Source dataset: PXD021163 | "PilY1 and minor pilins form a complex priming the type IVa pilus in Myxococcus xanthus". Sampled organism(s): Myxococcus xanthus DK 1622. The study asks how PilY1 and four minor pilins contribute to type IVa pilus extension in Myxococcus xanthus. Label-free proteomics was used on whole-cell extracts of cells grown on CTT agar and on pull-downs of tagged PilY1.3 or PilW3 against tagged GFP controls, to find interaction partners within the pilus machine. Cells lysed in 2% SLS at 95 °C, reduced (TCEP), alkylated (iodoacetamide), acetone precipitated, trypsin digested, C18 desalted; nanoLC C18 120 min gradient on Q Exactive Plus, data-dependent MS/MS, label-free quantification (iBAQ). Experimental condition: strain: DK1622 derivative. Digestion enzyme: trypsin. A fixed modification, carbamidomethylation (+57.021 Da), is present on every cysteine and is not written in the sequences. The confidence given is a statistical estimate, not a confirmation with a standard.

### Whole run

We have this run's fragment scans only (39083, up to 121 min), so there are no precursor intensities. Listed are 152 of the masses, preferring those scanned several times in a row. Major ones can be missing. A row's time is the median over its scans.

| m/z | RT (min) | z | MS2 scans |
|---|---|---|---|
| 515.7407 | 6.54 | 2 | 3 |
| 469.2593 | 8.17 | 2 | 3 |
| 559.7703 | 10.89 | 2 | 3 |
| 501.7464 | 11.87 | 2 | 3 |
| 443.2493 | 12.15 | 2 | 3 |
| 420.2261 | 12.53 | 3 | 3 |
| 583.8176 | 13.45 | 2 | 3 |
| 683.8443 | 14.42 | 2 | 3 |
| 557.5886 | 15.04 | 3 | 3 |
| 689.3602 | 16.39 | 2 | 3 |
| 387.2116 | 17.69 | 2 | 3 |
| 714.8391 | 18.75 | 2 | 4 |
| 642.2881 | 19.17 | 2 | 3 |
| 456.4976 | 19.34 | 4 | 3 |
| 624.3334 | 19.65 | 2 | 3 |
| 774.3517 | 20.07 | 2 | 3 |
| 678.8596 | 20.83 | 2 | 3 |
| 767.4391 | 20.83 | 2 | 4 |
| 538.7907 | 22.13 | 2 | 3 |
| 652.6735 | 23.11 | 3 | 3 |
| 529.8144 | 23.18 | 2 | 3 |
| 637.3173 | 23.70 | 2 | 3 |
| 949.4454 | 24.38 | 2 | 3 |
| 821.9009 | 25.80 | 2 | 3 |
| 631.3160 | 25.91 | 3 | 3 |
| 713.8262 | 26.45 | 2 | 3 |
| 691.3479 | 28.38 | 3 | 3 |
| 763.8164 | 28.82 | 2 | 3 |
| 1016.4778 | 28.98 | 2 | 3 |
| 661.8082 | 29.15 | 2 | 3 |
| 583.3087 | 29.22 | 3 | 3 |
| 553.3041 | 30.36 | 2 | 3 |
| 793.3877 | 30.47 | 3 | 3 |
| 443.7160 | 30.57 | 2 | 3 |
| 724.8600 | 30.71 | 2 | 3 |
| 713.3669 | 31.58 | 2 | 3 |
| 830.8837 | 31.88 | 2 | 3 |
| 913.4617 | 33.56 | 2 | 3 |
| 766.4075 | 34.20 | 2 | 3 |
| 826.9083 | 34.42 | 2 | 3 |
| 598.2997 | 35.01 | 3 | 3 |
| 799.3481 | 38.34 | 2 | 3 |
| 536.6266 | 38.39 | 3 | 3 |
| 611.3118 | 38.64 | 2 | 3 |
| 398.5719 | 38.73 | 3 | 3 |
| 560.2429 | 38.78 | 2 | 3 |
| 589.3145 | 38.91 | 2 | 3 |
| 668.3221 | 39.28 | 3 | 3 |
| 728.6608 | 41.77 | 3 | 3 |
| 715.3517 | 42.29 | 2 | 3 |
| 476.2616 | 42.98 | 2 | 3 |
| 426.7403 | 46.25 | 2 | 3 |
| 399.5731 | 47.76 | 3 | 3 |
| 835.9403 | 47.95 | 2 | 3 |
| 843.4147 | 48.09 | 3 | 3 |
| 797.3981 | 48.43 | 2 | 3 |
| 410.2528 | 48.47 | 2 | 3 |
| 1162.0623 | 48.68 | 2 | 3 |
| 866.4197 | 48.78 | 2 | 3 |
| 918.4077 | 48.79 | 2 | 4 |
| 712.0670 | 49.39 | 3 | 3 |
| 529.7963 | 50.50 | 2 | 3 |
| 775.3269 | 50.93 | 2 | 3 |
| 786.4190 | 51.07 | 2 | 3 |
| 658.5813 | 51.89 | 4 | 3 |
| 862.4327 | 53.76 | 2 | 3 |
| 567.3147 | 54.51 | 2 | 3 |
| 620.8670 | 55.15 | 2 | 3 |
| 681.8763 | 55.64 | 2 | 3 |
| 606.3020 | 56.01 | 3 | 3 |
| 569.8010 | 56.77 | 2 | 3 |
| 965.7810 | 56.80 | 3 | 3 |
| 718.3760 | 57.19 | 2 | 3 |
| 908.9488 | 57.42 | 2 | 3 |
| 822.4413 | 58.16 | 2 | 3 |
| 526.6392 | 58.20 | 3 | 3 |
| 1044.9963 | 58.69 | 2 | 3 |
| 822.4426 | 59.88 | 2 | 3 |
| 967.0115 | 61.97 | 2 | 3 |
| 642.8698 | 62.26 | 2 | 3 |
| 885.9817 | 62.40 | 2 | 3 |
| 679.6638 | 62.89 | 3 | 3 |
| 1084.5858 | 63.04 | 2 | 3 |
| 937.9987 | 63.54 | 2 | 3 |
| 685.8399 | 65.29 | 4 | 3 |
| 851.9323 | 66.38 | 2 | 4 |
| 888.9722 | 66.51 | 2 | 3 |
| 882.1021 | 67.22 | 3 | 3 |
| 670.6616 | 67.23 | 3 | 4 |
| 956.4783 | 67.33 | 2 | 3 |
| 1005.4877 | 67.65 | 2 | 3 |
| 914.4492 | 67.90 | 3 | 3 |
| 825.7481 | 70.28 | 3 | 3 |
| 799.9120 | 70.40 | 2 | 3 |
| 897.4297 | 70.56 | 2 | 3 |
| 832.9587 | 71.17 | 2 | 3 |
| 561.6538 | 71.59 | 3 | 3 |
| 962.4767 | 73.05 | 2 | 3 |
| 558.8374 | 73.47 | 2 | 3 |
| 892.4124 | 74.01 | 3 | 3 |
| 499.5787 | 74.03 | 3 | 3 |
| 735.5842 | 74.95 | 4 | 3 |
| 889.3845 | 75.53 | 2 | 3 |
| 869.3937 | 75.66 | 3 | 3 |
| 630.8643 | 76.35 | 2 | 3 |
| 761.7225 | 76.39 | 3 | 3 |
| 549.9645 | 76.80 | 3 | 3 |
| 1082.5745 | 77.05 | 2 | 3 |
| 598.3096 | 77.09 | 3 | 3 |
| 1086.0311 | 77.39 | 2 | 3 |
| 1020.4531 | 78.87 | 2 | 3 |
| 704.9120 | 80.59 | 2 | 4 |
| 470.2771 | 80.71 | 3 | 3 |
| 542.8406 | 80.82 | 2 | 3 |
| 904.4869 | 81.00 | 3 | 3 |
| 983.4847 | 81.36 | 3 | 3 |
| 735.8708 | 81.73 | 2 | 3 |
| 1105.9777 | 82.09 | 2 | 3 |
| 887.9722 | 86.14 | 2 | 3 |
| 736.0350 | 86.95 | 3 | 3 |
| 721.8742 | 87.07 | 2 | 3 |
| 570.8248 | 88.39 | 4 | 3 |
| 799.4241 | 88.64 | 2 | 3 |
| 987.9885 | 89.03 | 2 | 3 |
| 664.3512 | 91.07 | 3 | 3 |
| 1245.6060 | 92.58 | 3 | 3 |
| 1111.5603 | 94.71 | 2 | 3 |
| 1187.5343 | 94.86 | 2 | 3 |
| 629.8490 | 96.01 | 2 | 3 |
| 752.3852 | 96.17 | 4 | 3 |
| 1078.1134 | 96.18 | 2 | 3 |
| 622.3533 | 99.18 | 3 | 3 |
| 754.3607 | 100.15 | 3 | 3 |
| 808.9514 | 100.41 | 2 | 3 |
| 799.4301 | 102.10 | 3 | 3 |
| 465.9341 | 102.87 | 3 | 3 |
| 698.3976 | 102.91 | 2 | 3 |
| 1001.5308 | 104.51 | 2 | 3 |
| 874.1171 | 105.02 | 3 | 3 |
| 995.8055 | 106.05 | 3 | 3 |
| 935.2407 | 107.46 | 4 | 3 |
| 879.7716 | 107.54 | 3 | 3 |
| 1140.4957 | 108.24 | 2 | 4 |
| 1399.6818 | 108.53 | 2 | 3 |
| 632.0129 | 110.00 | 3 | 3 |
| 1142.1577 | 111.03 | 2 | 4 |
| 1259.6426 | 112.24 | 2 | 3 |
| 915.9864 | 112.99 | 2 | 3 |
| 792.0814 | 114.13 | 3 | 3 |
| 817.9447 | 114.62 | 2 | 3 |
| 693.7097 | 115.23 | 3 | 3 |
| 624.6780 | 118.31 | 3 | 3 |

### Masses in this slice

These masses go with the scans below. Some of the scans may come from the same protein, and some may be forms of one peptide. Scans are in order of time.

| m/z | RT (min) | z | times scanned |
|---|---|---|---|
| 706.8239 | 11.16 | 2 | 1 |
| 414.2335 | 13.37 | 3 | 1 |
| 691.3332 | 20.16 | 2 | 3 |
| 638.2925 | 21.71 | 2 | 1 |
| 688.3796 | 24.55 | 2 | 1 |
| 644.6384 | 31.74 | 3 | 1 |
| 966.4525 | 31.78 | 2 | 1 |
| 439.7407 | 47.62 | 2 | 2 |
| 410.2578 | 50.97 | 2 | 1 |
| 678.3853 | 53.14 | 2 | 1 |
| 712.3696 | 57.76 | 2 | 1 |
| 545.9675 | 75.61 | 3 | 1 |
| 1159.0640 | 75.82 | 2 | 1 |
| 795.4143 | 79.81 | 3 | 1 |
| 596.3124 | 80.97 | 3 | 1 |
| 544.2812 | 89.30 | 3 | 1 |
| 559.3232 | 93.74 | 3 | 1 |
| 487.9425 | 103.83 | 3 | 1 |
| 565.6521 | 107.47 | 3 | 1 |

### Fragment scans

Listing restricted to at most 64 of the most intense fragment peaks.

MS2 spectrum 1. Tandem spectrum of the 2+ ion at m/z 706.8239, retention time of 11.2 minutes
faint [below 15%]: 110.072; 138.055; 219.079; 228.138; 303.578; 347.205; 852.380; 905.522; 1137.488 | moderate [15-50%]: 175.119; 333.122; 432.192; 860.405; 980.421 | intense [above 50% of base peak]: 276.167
Best candidate: NSVDHGVESPDTR
Confidence: strong, 90%
Peak assignments: 175.119 y1; 276.167 y2; 860.405 y8; 1137.488 b11; 110.072 immonium H

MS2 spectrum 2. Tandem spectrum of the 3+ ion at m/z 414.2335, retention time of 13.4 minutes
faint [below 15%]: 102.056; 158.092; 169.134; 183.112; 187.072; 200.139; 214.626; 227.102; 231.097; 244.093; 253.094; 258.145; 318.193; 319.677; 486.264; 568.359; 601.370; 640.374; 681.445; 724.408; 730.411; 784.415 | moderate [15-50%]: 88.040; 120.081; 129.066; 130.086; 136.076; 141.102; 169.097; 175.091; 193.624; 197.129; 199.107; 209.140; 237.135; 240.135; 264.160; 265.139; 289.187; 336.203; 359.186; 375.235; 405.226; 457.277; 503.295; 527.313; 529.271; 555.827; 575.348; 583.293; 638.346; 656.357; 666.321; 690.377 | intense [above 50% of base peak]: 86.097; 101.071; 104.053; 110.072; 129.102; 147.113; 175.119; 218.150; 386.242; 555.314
Best candidate: MARPVTQAPAAK
Confidence: very strong, 99%
Peak assignments: 147.113 y1; 218.150 y2; 289.187 y3; 386.242 y4; 193.624 y4^2; 457.277 y5; 359.186 b3; 656.357 b6; 784.415 b7; 129.102 y1-18; 130.086 y1-17; 200.139 y2-18; 638.346 b6-18; 319.677 b6-18^2; 175.091 a2; 240.135 int APA; 101.071 immonium Q; 104.053 immonium M

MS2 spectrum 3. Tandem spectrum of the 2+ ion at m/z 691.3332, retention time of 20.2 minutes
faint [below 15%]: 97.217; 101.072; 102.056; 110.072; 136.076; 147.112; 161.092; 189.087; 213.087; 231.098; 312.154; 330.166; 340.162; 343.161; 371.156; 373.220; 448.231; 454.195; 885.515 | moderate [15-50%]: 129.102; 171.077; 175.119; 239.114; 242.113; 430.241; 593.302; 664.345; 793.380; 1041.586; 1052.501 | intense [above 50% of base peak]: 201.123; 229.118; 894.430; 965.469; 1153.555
Best candidate: VETSATEAYGPTR
Confidence: very strong, 99%
Peak assignments: 175.119 y1; 373.220 y3; 430.241 y4; 593.302 y5; 664.345 y6; 793.380 y7; 894.430 y8; 965.469 y9; 1052.501 y10; 1153.555 y11; 229.118 b2; 330.166 b3; 312.154 b3-18; 201.123 a2; 161.092 int TS-28; 171.077 int TS-18; 189.087 int TS; 213.087 int ET-18; 231.098 int ET; 102.056 immonium E; 136.076 immonium Y

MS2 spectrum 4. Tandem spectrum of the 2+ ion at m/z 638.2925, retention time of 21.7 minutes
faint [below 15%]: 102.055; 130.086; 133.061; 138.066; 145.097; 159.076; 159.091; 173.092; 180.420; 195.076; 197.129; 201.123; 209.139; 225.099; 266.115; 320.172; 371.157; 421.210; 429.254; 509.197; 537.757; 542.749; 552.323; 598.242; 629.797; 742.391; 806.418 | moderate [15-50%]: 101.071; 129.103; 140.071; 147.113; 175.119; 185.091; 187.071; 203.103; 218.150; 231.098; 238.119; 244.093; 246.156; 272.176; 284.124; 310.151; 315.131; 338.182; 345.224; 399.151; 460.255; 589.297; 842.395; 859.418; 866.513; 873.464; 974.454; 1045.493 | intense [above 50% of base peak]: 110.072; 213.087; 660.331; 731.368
Best candidate: ETADQAAEDVAR
Confidence: very strong, 99%
Peak assignments: 175.119 y1; 246.156 y2; 345.224 y3; 460.255 y4; 589.297 y5; 660.331 y6; 731.368 y7; 974.454 y9; 1045.493 y10; 231.098 b2; 842.395 y8-17; 421.210 y8-18^2; 213.087 b2-18; 284.124 b3-18; 399.151 b4-18; 598.242 b6-18; 102.055 a1; 203.103 a2; 145.097 int TA-28; 159.076 int AD-28; 173.092 int TA; 187.071 int AD; 244.093 int DQ; 315.131 int ADQ; 101.071 immonium Q

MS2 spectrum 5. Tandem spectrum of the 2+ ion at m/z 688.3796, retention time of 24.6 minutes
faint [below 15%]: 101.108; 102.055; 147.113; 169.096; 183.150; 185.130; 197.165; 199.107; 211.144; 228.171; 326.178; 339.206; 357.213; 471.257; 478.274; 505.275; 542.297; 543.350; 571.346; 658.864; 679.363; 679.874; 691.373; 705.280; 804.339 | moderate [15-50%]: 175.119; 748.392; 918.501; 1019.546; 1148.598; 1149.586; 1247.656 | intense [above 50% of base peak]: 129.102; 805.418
Best candidate: KVETLGGSVGVSSR
Confidence: very strong, 99%
Peak assignments: 175.119 y1; 505.275 y5; 691.373 y7; 748.392 y8; 805.418 y9; 918.501 y10; 1019.546 y11; 1148.598 y12; 1247.656 y13; 228.171 b2; 357.213 b3; 571.346 b5; 211.144 b2-17; 339.206 b3-18; 101.108 a1; 543.350 a5; 679.874 precursor-17^2; 102.055 immonium E

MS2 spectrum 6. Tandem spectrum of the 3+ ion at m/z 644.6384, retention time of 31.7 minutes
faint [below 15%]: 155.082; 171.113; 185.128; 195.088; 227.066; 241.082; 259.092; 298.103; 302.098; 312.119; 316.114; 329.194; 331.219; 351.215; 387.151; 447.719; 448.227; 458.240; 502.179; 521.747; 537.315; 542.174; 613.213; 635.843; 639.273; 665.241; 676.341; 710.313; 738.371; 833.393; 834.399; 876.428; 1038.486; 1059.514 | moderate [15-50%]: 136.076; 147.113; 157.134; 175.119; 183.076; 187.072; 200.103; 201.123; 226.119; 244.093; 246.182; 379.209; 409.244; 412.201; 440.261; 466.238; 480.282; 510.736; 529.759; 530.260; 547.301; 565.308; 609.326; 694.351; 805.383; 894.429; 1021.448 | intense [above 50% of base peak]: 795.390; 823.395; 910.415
Best candidate: ALGHSVEEAQDGEEAYVK
Confidence: very strong, 99%
Peak assignments: 147.113 y1; 246.182 y2; 409.244 y3; 480.282 y4; 609.326 y5; 738.371 y6; 795.390 y7; 910.415 y8; 185.128 b2; 379.209 b4; 466.238 b5; 565.308 b6; 694.351 b7; 823.395 b8; 412.201 b8^2; 894.429 b9; 447.719 b9^2; 1021.448 y9-17; 510.736 y9-18^2; 448.227 b5-18; 547.301 b6-18; 676.341 b7-18; 805.383 b8-18; 876.428 b9-18; 157.134 a2; 351.215 a4; 537.315 a6; 171.113 int LG; 187.072 int GE; 195.088 int GH; 200.103 int AQ; 241.082 int EE-18; 244.093 int QD; 259.092 int EE; 298.103 int GEE-18; 302.098 int DGE; 316.114 int GEE; 387.151 int GEEA; 136.076 immonium Y

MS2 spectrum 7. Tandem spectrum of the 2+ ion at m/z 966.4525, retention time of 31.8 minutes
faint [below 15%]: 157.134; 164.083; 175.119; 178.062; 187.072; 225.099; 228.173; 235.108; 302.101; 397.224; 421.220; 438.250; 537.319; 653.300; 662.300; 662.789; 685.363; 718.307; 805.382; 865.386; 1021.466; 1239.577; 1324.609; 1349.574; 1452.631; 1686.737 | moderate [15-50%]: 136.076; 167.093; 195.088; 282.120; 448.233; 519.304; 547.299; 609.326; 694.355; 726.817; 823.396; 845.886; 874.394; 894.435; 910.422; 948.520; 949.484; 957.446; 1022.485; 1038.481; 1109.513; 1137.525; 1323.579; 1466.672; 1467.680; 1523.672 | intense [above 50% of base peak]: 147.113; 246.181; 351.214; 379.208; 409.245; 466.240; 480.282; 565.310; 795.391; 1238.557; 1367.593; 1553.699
Same neutral mass as scan 6, in a different charge state and at about the same time. Shared peaks include that scan's b9, y1, y2, y3, y4, y5, y7 and y8.
Best candidate: ALGHSVEEAQDGEEAYVK
Confidence: very strong, 99%
Peak assignments: 147.113 y1; 246.181 y2; 409.245 y3; 480.282 y4; 609.326 y5; 795.391 y7; 910.422 y8; 1038.481 y9; 1109.513 y10; 1238.557 y11; 1367.593 y12; 1466.672 y13; 1553.699 y14; 845.886 y15^2; 874.394 y16^2; 379.208 b4; 466.240 b5; 565.310 b6; 694.355 b7; 823.396 b8; 894.435 b9; 1022.485 b10; 1137.525 b11; 1323.579 b13; 662.300 b13^2; 1452.631 b14; 726.817 b14^2; 1523.672 b15; 1686.737 b16; 228.173 y2-18; 1021.466 y9-17; 1349.574 y12-18; 865.386 y16-18^2; 448.233 b5-18; 547.299 b6-18; 805.382 b8-18; 653.300 b13-18^2; 718.307 b14-17^2; 157.134 a2; 351.214 a4; 438.250 a5; 537.319 a6; 957.446 precursor-18^2; 167.093 int GH-28; 187.072 int GE; 195.088 int GH; 225.099 int HS; 235.108 int AY; 282.120 int GHS; 302.101 int DGE; 136.076 immonium Y; 1467.680 y13 13C

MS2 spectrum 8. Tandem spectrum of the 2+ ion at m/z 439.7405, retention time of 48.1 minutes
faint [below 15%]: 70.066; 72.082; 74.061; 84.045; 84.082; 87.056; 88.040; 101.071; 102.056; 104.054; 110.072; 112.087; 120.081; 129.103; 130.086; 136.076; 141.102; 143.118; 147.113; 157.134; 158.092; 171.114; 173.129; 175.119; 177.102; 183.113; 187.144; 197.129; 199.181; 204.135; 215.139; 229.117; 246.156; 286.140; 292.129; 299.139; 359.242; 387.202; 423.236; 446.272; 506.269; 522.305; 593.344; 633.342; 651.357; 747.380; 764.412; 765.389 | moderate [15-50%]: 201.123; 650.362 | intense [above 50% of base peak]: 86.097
Best candidate: LDGFSLAR
Confidence: very strong, 99%
Peak assignments: 175.119 y1; 246.156 y2; 359.242 y3; 446.272 y4; 593.344 y5; 650.362 y6; 765.389 y7; 229.117 b2; 286.140 b3; 158.092 y1-17; 633.342 y6-17; 747.380 y7-18; 201.123 a2; 292.129 int GFS; 86.097 immonium L/I; 88.040 immonium D; 112.087 immonium R-17; 120.081 immonium F

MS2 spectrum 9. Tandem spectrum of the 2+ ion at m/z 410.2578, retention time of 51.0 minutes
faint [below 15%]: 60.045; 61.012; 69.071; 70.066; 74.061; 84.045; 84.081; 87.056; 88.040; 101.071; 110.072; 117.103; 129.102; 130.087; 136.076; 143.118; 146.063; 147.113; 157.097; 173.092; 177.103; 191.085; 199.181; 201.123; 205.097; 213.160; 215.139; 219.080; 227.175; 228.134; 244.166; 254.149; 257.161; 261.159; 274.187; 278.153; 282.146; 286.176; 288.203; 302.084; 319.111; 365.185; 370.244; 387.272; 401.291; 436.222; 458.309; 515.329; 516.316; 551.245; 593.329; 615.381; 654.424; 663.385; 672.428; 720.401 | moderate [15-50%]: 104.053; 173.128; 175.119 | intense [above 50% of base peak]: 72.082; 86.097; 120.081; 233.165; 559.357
Best candidate: FITALVR
Confidence: very strong, 99%
Peak assignments: 175.119 y1; 274.187 y2; 387.272 y3; 458.309 y4; 559.357 y5; 261.159 b2; 257.161 y2-17; 370.244 y3-17; 654.424 y6-18; 233.165 a2; 173.092 int TA; 213.160 int LV; 215.139 int IT; 286.176 int ITA; 72.082 immonium V; 74.061 immonium T; 86.097 immonium L/I; 120.081 immonium F

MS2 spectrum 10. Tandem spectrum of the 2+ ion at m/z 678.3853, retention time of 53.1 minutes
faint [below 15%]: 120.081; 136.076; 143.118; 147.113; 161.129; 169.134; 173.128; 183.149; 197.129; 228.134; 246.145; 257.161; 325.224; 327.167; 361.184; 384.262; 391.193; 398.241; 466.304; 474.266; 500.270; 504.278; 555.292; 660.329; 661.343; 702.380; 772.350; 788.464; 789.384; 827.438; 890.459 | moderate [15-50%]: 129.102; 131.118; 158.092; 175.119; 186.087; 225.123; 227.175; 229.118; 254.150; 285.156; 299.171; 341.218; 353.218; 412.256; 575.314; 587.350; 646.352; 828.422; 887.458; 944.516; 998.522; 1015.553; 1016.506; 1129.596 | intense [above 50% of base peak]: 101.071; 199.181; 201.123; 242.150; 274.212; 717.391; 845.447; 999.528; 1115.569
Best candidate: LINAVQAAALSER
Confidence: very strong, 99%
Peak assignments: 175.119 y1; 391.193 y3; 504.278 y4; 575.314 y5; 646.352 y6; 717.391 y7; 845.447 y8; 944.516 y9; 1015.553 y10; 1129.596 y11; 227.175 b2; 341.218 b3; 412.256 b4; 158.092 y1-17; 827.438 y8-18; 828.422 y8-17; 998.522 y10-17; 199.181 a2; 384.262 a4; 285.156 int NAV; 299.171 int INA; 398.241 int INAV; 101.071 immonium Q

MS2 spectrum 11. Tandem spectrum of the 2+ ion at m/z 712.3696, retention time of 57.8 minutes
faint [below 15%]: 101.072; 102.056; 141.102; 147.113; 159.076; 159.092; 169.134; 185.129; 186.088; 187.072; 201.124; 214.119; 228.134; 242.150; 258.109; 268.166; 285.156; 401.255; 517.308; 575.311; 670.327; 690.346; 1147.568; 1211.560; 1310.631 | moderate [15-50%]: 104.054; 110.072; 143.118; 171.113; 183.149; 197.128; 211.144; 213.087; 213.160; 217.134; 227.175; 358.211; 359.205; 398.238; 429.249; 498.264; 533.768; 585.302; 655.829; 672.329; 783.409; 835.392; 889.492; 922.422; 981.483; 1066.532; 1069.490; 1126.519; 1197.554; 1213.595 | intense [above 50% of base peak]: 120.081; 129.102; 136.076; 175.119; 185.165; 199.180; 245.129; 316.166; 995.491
Best candidate: LLAGFSYSPEPSR
Confidence: strong, 90%
Peak assignments: 175.119 y1; 359.205 y3; 585.302 y5; 672.329 y6; 835.392 y7; 922.422 y8; 1069.490 y9; 1126.519 y10; 1197.554 y11; 1310.631 y12; 655.829 y12^2; 227.175 b2; 245.129 y2-17; 199.180 a2; 242.150 int LAG; 102.056 immonium E; 120.081 immonium F; 136.076 immonium Y
Probably co-isolated: IPFAPDIGDVSHR, charge 2, m/z 712.37; its peaks: 211.144 b2; 358.211 b3; 429.249 b4; 670.327 y6; 783.409 y7; 995.491 y9; 1066.532 y10; 1213.595 y11

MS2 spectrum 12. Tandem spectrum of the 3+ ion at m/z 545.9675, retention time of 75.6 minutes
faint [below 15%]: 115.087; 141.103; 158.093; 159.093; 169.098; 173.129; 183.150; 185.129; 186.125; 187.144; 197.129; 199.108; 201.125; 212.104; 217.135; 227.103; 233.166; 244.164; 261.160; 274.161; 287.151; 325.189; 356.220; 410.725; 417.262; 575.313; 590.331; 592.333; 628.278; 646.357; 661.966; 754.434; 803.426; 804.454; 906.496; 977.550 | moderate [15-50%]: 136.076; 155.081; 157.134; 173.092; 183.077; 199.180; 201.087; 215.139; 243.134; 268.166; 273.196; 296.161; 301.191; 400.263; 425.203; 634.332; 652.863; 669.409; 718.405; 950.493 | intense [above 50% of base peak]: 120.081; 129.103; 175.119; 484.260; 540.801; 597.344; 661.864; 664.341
Best candidate: EAIELIFRPGFSTR
Confidence: very strong, 99%
Peak assignments: 175.119 y1; 664.341 y6; 410.725 y7^2; 484.260 y8^2; 540.801 y9^2; 597.344 y10^2; 661.864 y11^2; 718.405 y12^2; 201.087 b2; 158.093 y1-17; 950.493 y8-17; 652.863 y11-18^2; 183.077 b2-18; 296.161 b3-18; 425.203 b4-18; 173.092 a2; 155.081 int PG; 157.134 int AI-28; 185.129 int AI; 215.139 int IE-28; 233.166 int IF-28; 243.134 int IE; 261.160 int IF; 356.220 int IEL; 417.262 int IFR; 120.081 immonium F

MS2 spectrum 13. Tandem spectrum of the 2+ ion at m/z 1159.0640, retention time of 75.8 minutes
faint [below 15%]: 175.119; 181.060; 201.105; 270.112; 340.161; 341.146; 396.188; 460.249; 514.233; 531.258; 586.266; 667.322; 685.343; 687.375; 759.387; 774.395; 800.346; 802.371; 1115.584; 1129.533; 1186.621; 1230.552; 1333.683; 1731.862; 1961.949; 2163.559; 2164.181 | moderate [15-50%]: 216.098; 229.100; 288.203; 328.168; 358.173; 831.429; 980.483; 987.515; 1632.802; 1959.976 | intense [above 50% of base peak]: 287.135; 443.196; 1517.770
Best candidate: SQAAPMVDPSFAQGVGSGGIGDLR
Confidence: very strong, 99%
Peak assignments: 175.119 y1; 288.203 y2; 460.249 y4; 687.375 y7; 831.429 y9; 987.515 y11; 1115.584 y12; 1186.621 y13; 1333.683 y14; 1517.770 y16; 759.387 y16^2; 1632.802 y17; 1731.862 y18; 1959.976 y20; 980.483 y20^2; 216.098 b2; 287.135 b3; 358.173 b4; 586.266 b6; 685.343 b7; 270.112 b3-17; 340.161 b4-18; 341.146 b4-17; 667.322 b7-18; 201.105 int PM-28; 229.100 int PM; 328.168 int PMV; 443.196 int PMVD; 531.258 int PSFAQ

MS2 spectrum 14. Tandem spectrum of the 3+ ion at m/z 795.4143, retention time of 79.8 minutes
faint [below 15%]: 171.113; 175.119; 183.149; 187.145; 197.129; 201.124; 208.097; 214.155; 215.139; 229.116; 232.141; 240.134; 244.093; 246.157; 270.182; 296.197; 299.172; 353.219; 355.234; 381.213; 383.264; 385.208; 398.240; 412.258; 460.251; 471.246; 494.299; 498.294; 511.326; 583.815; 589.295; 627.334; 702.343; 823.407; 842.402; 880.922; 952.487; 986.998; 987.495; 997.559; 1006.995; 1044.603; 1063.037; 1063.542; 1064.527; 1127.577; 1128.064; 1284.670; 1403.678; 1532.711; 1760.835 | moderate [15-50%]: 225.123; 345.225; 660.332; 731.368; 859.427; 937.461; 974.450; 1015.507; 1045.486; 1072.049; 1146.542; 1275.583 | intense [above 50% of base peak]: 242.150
Against scan 4, this peptide measures about 1108.65 Da heavier. Recurring here: scan 4's y2, y3, y4, y5, y6, y7, y9 and y10.
Best candidate: IQLGVLDLEKETADQAAEDVAR
Confidence: very strong, 99%
Peak assignments: 175.119 y1; 246.157 y2; 345.225 y3; 460.251 y4; 589.295 y5; 660.332 y6; 731.368 y7; 859.427 y8; 974.450 y9; 1045.486 y10; 1146.542 y11; 1275.583 y12; 1403.678 y13; 702.343 y13^2; 1532.711 y14; 823.407 y15^2; 1760.835 y16; 880.922 y16^2; 937.461 y17^2; 986.998 y18^2; 1015.507 y19^2; 1072.049 y20^2; 242.150 b2; 355.234 b3; 412.258 b4; 511.326 b5; 842.402 y8-17; 1006.995 y19-17^2; 1063.037 y20-18^2; 1063.542 y20-17^2; 225.123 b2-17; 494.299 b5-17; 214.155 a2; 171.113 int LG; 201.124 int LD-28; 229.116 int LD; 244.093 int DQ; 270.182 int LGV; 299.172 int QLG; 383.264 int LGVL; 385.208 int GVLD; 398.240 int QLGV; 471.246 int LDLE; 987.495 y18^2 13C

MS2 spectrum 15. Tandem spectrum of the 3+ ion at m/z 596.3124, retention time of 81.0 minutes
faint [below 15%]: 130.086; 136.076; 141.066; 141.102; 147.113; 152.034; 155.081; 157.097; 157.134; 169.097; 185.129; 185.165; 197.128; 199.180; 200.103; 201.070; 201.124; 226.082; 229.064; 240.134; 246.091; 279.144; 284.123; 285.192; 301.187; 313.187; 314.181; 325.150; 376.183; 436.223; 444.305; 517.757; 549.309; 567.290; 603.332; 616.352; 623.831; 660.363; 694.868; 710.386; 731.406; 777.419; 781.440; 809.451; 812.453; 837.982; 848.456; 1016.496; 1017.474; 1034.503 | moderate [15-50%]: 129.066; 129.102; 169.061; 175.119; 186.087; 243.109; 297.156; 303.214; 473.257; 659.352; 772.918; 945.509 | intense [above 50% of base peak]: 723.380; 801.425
Best candidate: GQGVGAALVSAMEGDLRR
Confidence: very strong, 99%
Peak assignments: 175.119 y1; 444.305 y3; 616.352 y5; 1034.503 y9; 517.757 y9^2; 567.290 y10^2; 623.831 y11^2; 659.352 y12^2; 694.868 y13^2; 723.380 y14^2; 772.918 y15^2; 801.425 y16^2; 186.087 b2; 243.109 b3; 1016.496 y9-18; 1017.474 y9-17; 169.061 b2-17; 226.082 b3-17; 325.150 b4-17; 129.066 int GA; 129.102 int GV-28; 157.097 int GV; 157.134 int AL-28; 185.129 int AL; 200.103 int GAA; 313.187 int GAAL

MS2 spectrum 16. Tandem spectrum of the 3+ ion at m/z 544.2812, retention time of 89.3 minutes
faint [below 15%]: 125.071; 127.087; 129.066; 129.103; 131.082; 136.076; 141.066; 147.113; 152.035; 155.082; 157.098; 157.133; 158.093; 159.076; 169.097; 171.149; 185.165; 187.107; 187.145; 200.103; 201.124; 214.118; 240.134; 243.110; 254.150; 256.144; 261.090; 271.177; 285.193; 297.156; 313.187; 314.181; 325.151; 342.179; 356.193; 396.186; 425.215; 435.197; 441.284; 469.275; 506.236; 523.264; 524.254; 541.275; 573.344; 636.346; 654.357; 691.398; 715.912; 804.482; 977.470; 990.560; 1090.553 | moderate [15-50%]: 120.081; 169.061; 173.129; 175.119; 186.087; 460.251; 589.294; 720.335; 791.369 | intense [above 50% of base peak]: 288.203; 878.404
Relative to scan 15, the neutral mass is about 156.09 Da lighter. Recurring here: that scan's b2, b3 and y1. Moved by the same mass: scan 15's y3 to 288.203 (y2 here), y5 to 460.251 (y4 here), y9 to 878.404 (y8 here).
Best candidate: GQGVGAALVSAMEGDLR
Confidence: very strong, 99%
Peak assignments: 175.119 y1; 288.203 y2; 460.251 y4; 589.294 y5; 720.335 y6; 791.369 y7; 396.186 y7^2; 878.404 y8; 977.470 y9; 1090.553 y10; 186.087 b2; 243.110 b3; 342.179 b4; 541.275 b7; 654.357 b8; 271.177 y2-17; 169.061 b2-17; 325.151 b4-17; 523.264 b7-18; 636.346 b8-18; 158.093 a2; 314.181 a4; 129.066 int GA; 129.103 int GV-28; 131.082 int SA-28; 141.066 int SA-18; 157.098 int GV; 159.076 int SA; 169.097 int VS-18; 187.107 int VS; 200.103 int GAA; 214.118 int GVG; 261.090 int ME; 313.187 int GAAL

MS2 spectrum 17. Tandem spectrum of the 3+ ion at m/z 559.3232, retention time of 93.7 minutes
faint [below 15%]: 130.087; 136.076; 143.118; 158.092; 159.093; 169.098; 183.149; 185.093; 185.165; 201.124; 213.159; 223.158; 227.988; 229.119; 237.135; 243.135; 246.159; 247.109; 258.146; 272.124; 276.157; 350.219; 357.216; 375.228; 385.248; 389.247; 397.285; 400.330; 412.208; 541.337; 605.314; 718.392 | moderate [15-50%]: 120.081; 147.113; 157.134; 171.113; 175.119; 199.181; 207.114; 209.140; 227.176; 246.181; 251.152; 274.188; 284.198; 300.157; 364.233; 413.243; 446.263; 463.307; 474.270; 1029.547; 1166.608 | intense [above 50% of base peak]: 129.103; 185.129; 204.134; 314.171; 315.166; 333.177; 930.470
Best candidate: IAVLLHVPDIMAEVR
Confidence: very strong, 99%
Peak assignments: 175.119 y1; 274.188 y2; 474.270 y4; 605.314 y5; 718.392 y6; 930.470 y8; 1029.547 y9; 1166.608 y10; 185.129 b2; 284.198 b3; 397.285 b4; 158.092 y1-17; 157.134 a2; 300.157 int AEV; 350.219 int LHV; 364.233 int LLH; 463.307 int VLLH

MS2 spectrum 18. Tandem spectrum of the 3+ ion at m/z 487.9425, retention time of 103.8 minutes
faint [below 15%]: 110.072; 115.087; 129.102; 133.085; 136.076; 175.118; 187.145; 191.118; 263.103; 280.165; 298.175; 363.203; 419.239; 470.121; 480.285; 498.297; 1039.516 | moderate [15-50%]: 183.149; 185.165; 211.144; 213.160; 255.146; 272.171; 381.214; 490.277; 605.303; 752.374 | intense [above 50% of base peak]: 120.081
Best candidate: LVPLSTVFDAFPR
Confidence: very strong, 99%
Peak assignments: 175.118 y1; 272.171 y2; 419.239 y3; 490.277 y4; 605.303 y5; 752.374 y6; 1039.516 y9; 213.160 b2; 255.146 y2-17; 185.165 a2; 183.149 int PL-28; 211.144 int PL; 263.103 int FD; 280.165 int PLS-18; 298.175 int PLS; 120.081 immonium F

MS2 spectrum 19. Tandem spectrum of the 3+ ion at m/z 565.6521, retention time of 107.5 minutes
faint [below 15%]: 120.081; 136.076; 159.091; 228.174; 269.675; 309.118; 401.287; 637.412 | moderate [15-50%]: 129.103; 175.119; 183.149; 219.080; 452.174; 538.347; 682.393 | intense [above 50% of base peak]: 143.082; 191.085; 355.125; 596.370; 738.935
Best candidate: SMLGDVRDALVHLLR
Confidence: very strong, 99%
Peak assignments: 175.119 y1; 401.287 y3; 538.347 y4; 269.675 y4^2; 637.412 y5; 596.370 y10^2; 682.393 y12^2; 738.935 y13^2; 219.080 b2; 191.085 a2

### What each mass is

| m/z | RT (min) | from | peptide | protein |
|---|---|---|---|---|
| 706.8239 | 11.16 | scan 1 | NSVDHGVESPDTR | frzE |
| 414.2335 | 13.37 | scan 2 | MARPVTQAPAAK | frzE |
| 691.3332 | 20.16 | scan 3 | VETSATEAYGPTR | Acetyltransferase (Q1CZT4) |
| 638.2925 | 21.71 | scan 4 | ETADQAAEDVAR | frzE |
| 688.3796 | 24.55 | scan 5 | KVETLGGSVGVSSR | frzE |
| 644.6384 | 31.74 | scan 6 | ALGHSVEEAQDGEEAYVK | frzE |
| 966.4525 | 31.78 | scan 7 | ALGHSVEEAQDGEEAYVK | frzE |
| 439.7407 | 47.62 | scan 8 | LDGFSLAR | frzE |
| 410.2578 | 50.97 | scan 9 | FITALVR | OmpA domain protein (Q1D0T6) |
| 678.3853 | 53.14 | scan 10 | LINAVQAAALSER | frzE |
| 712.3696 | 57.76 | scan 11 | LLAGFSYSPEPSR | OmpA domain protein (Q1D0T6) |
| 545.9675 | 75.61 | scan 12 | EAIELIFRPGFSTR | frzE |
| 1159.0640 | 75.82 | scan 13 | SQAAPMVDPSFAQGVGSGGIGDLR | OmpA domain protein (Q1D0T6) |
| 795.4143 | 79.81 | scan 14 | IQLGVLDLEKETADQAAEDVAR | frzE |
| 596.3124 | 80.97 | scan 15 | GQGVGAALVSAMEGDLRR | Acetyltransferase (Q1CZT4) |
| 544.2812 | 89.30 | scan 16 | GQGVGAALVSAMEGDLR | Acetyltransferase (Q1CZT4) |
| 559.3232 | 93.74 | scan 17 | IAVLLHVPDIMAEVR | frzE |
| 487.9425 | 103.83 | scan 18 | LVPLSTVFDAFPR | frzE |
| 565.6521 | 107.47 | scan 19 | SMLGDVRDALVHLLR | frzE |

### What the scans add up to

- Scans 1, 2, 4, 5, 6, 7, 8, 10, 12, 14, 17, 18 and 19: 12 peptides of Gliding motility regulatory protein (frzE, P18769). These scans cover residues 25-46, 323-335, 362-389, 436-462, 481-494, 630-644, 646-657, 680-697 and 715-722 of its 777 residues.
- Scans 3, 15 and 16: 3 peptides of Acetyltransferase (MXAN_5952, Q1CZT4). These scans cover residues 87-104 and 112-124 of its 155 residues.
- Scans 9, 11 and 13: 3 peptides of OmpA domain protein (MXAN_5598, Q1D0T6). These scans cover residues 2197-2203, 2233-2256 and 2406-2418 of its 2699 residues.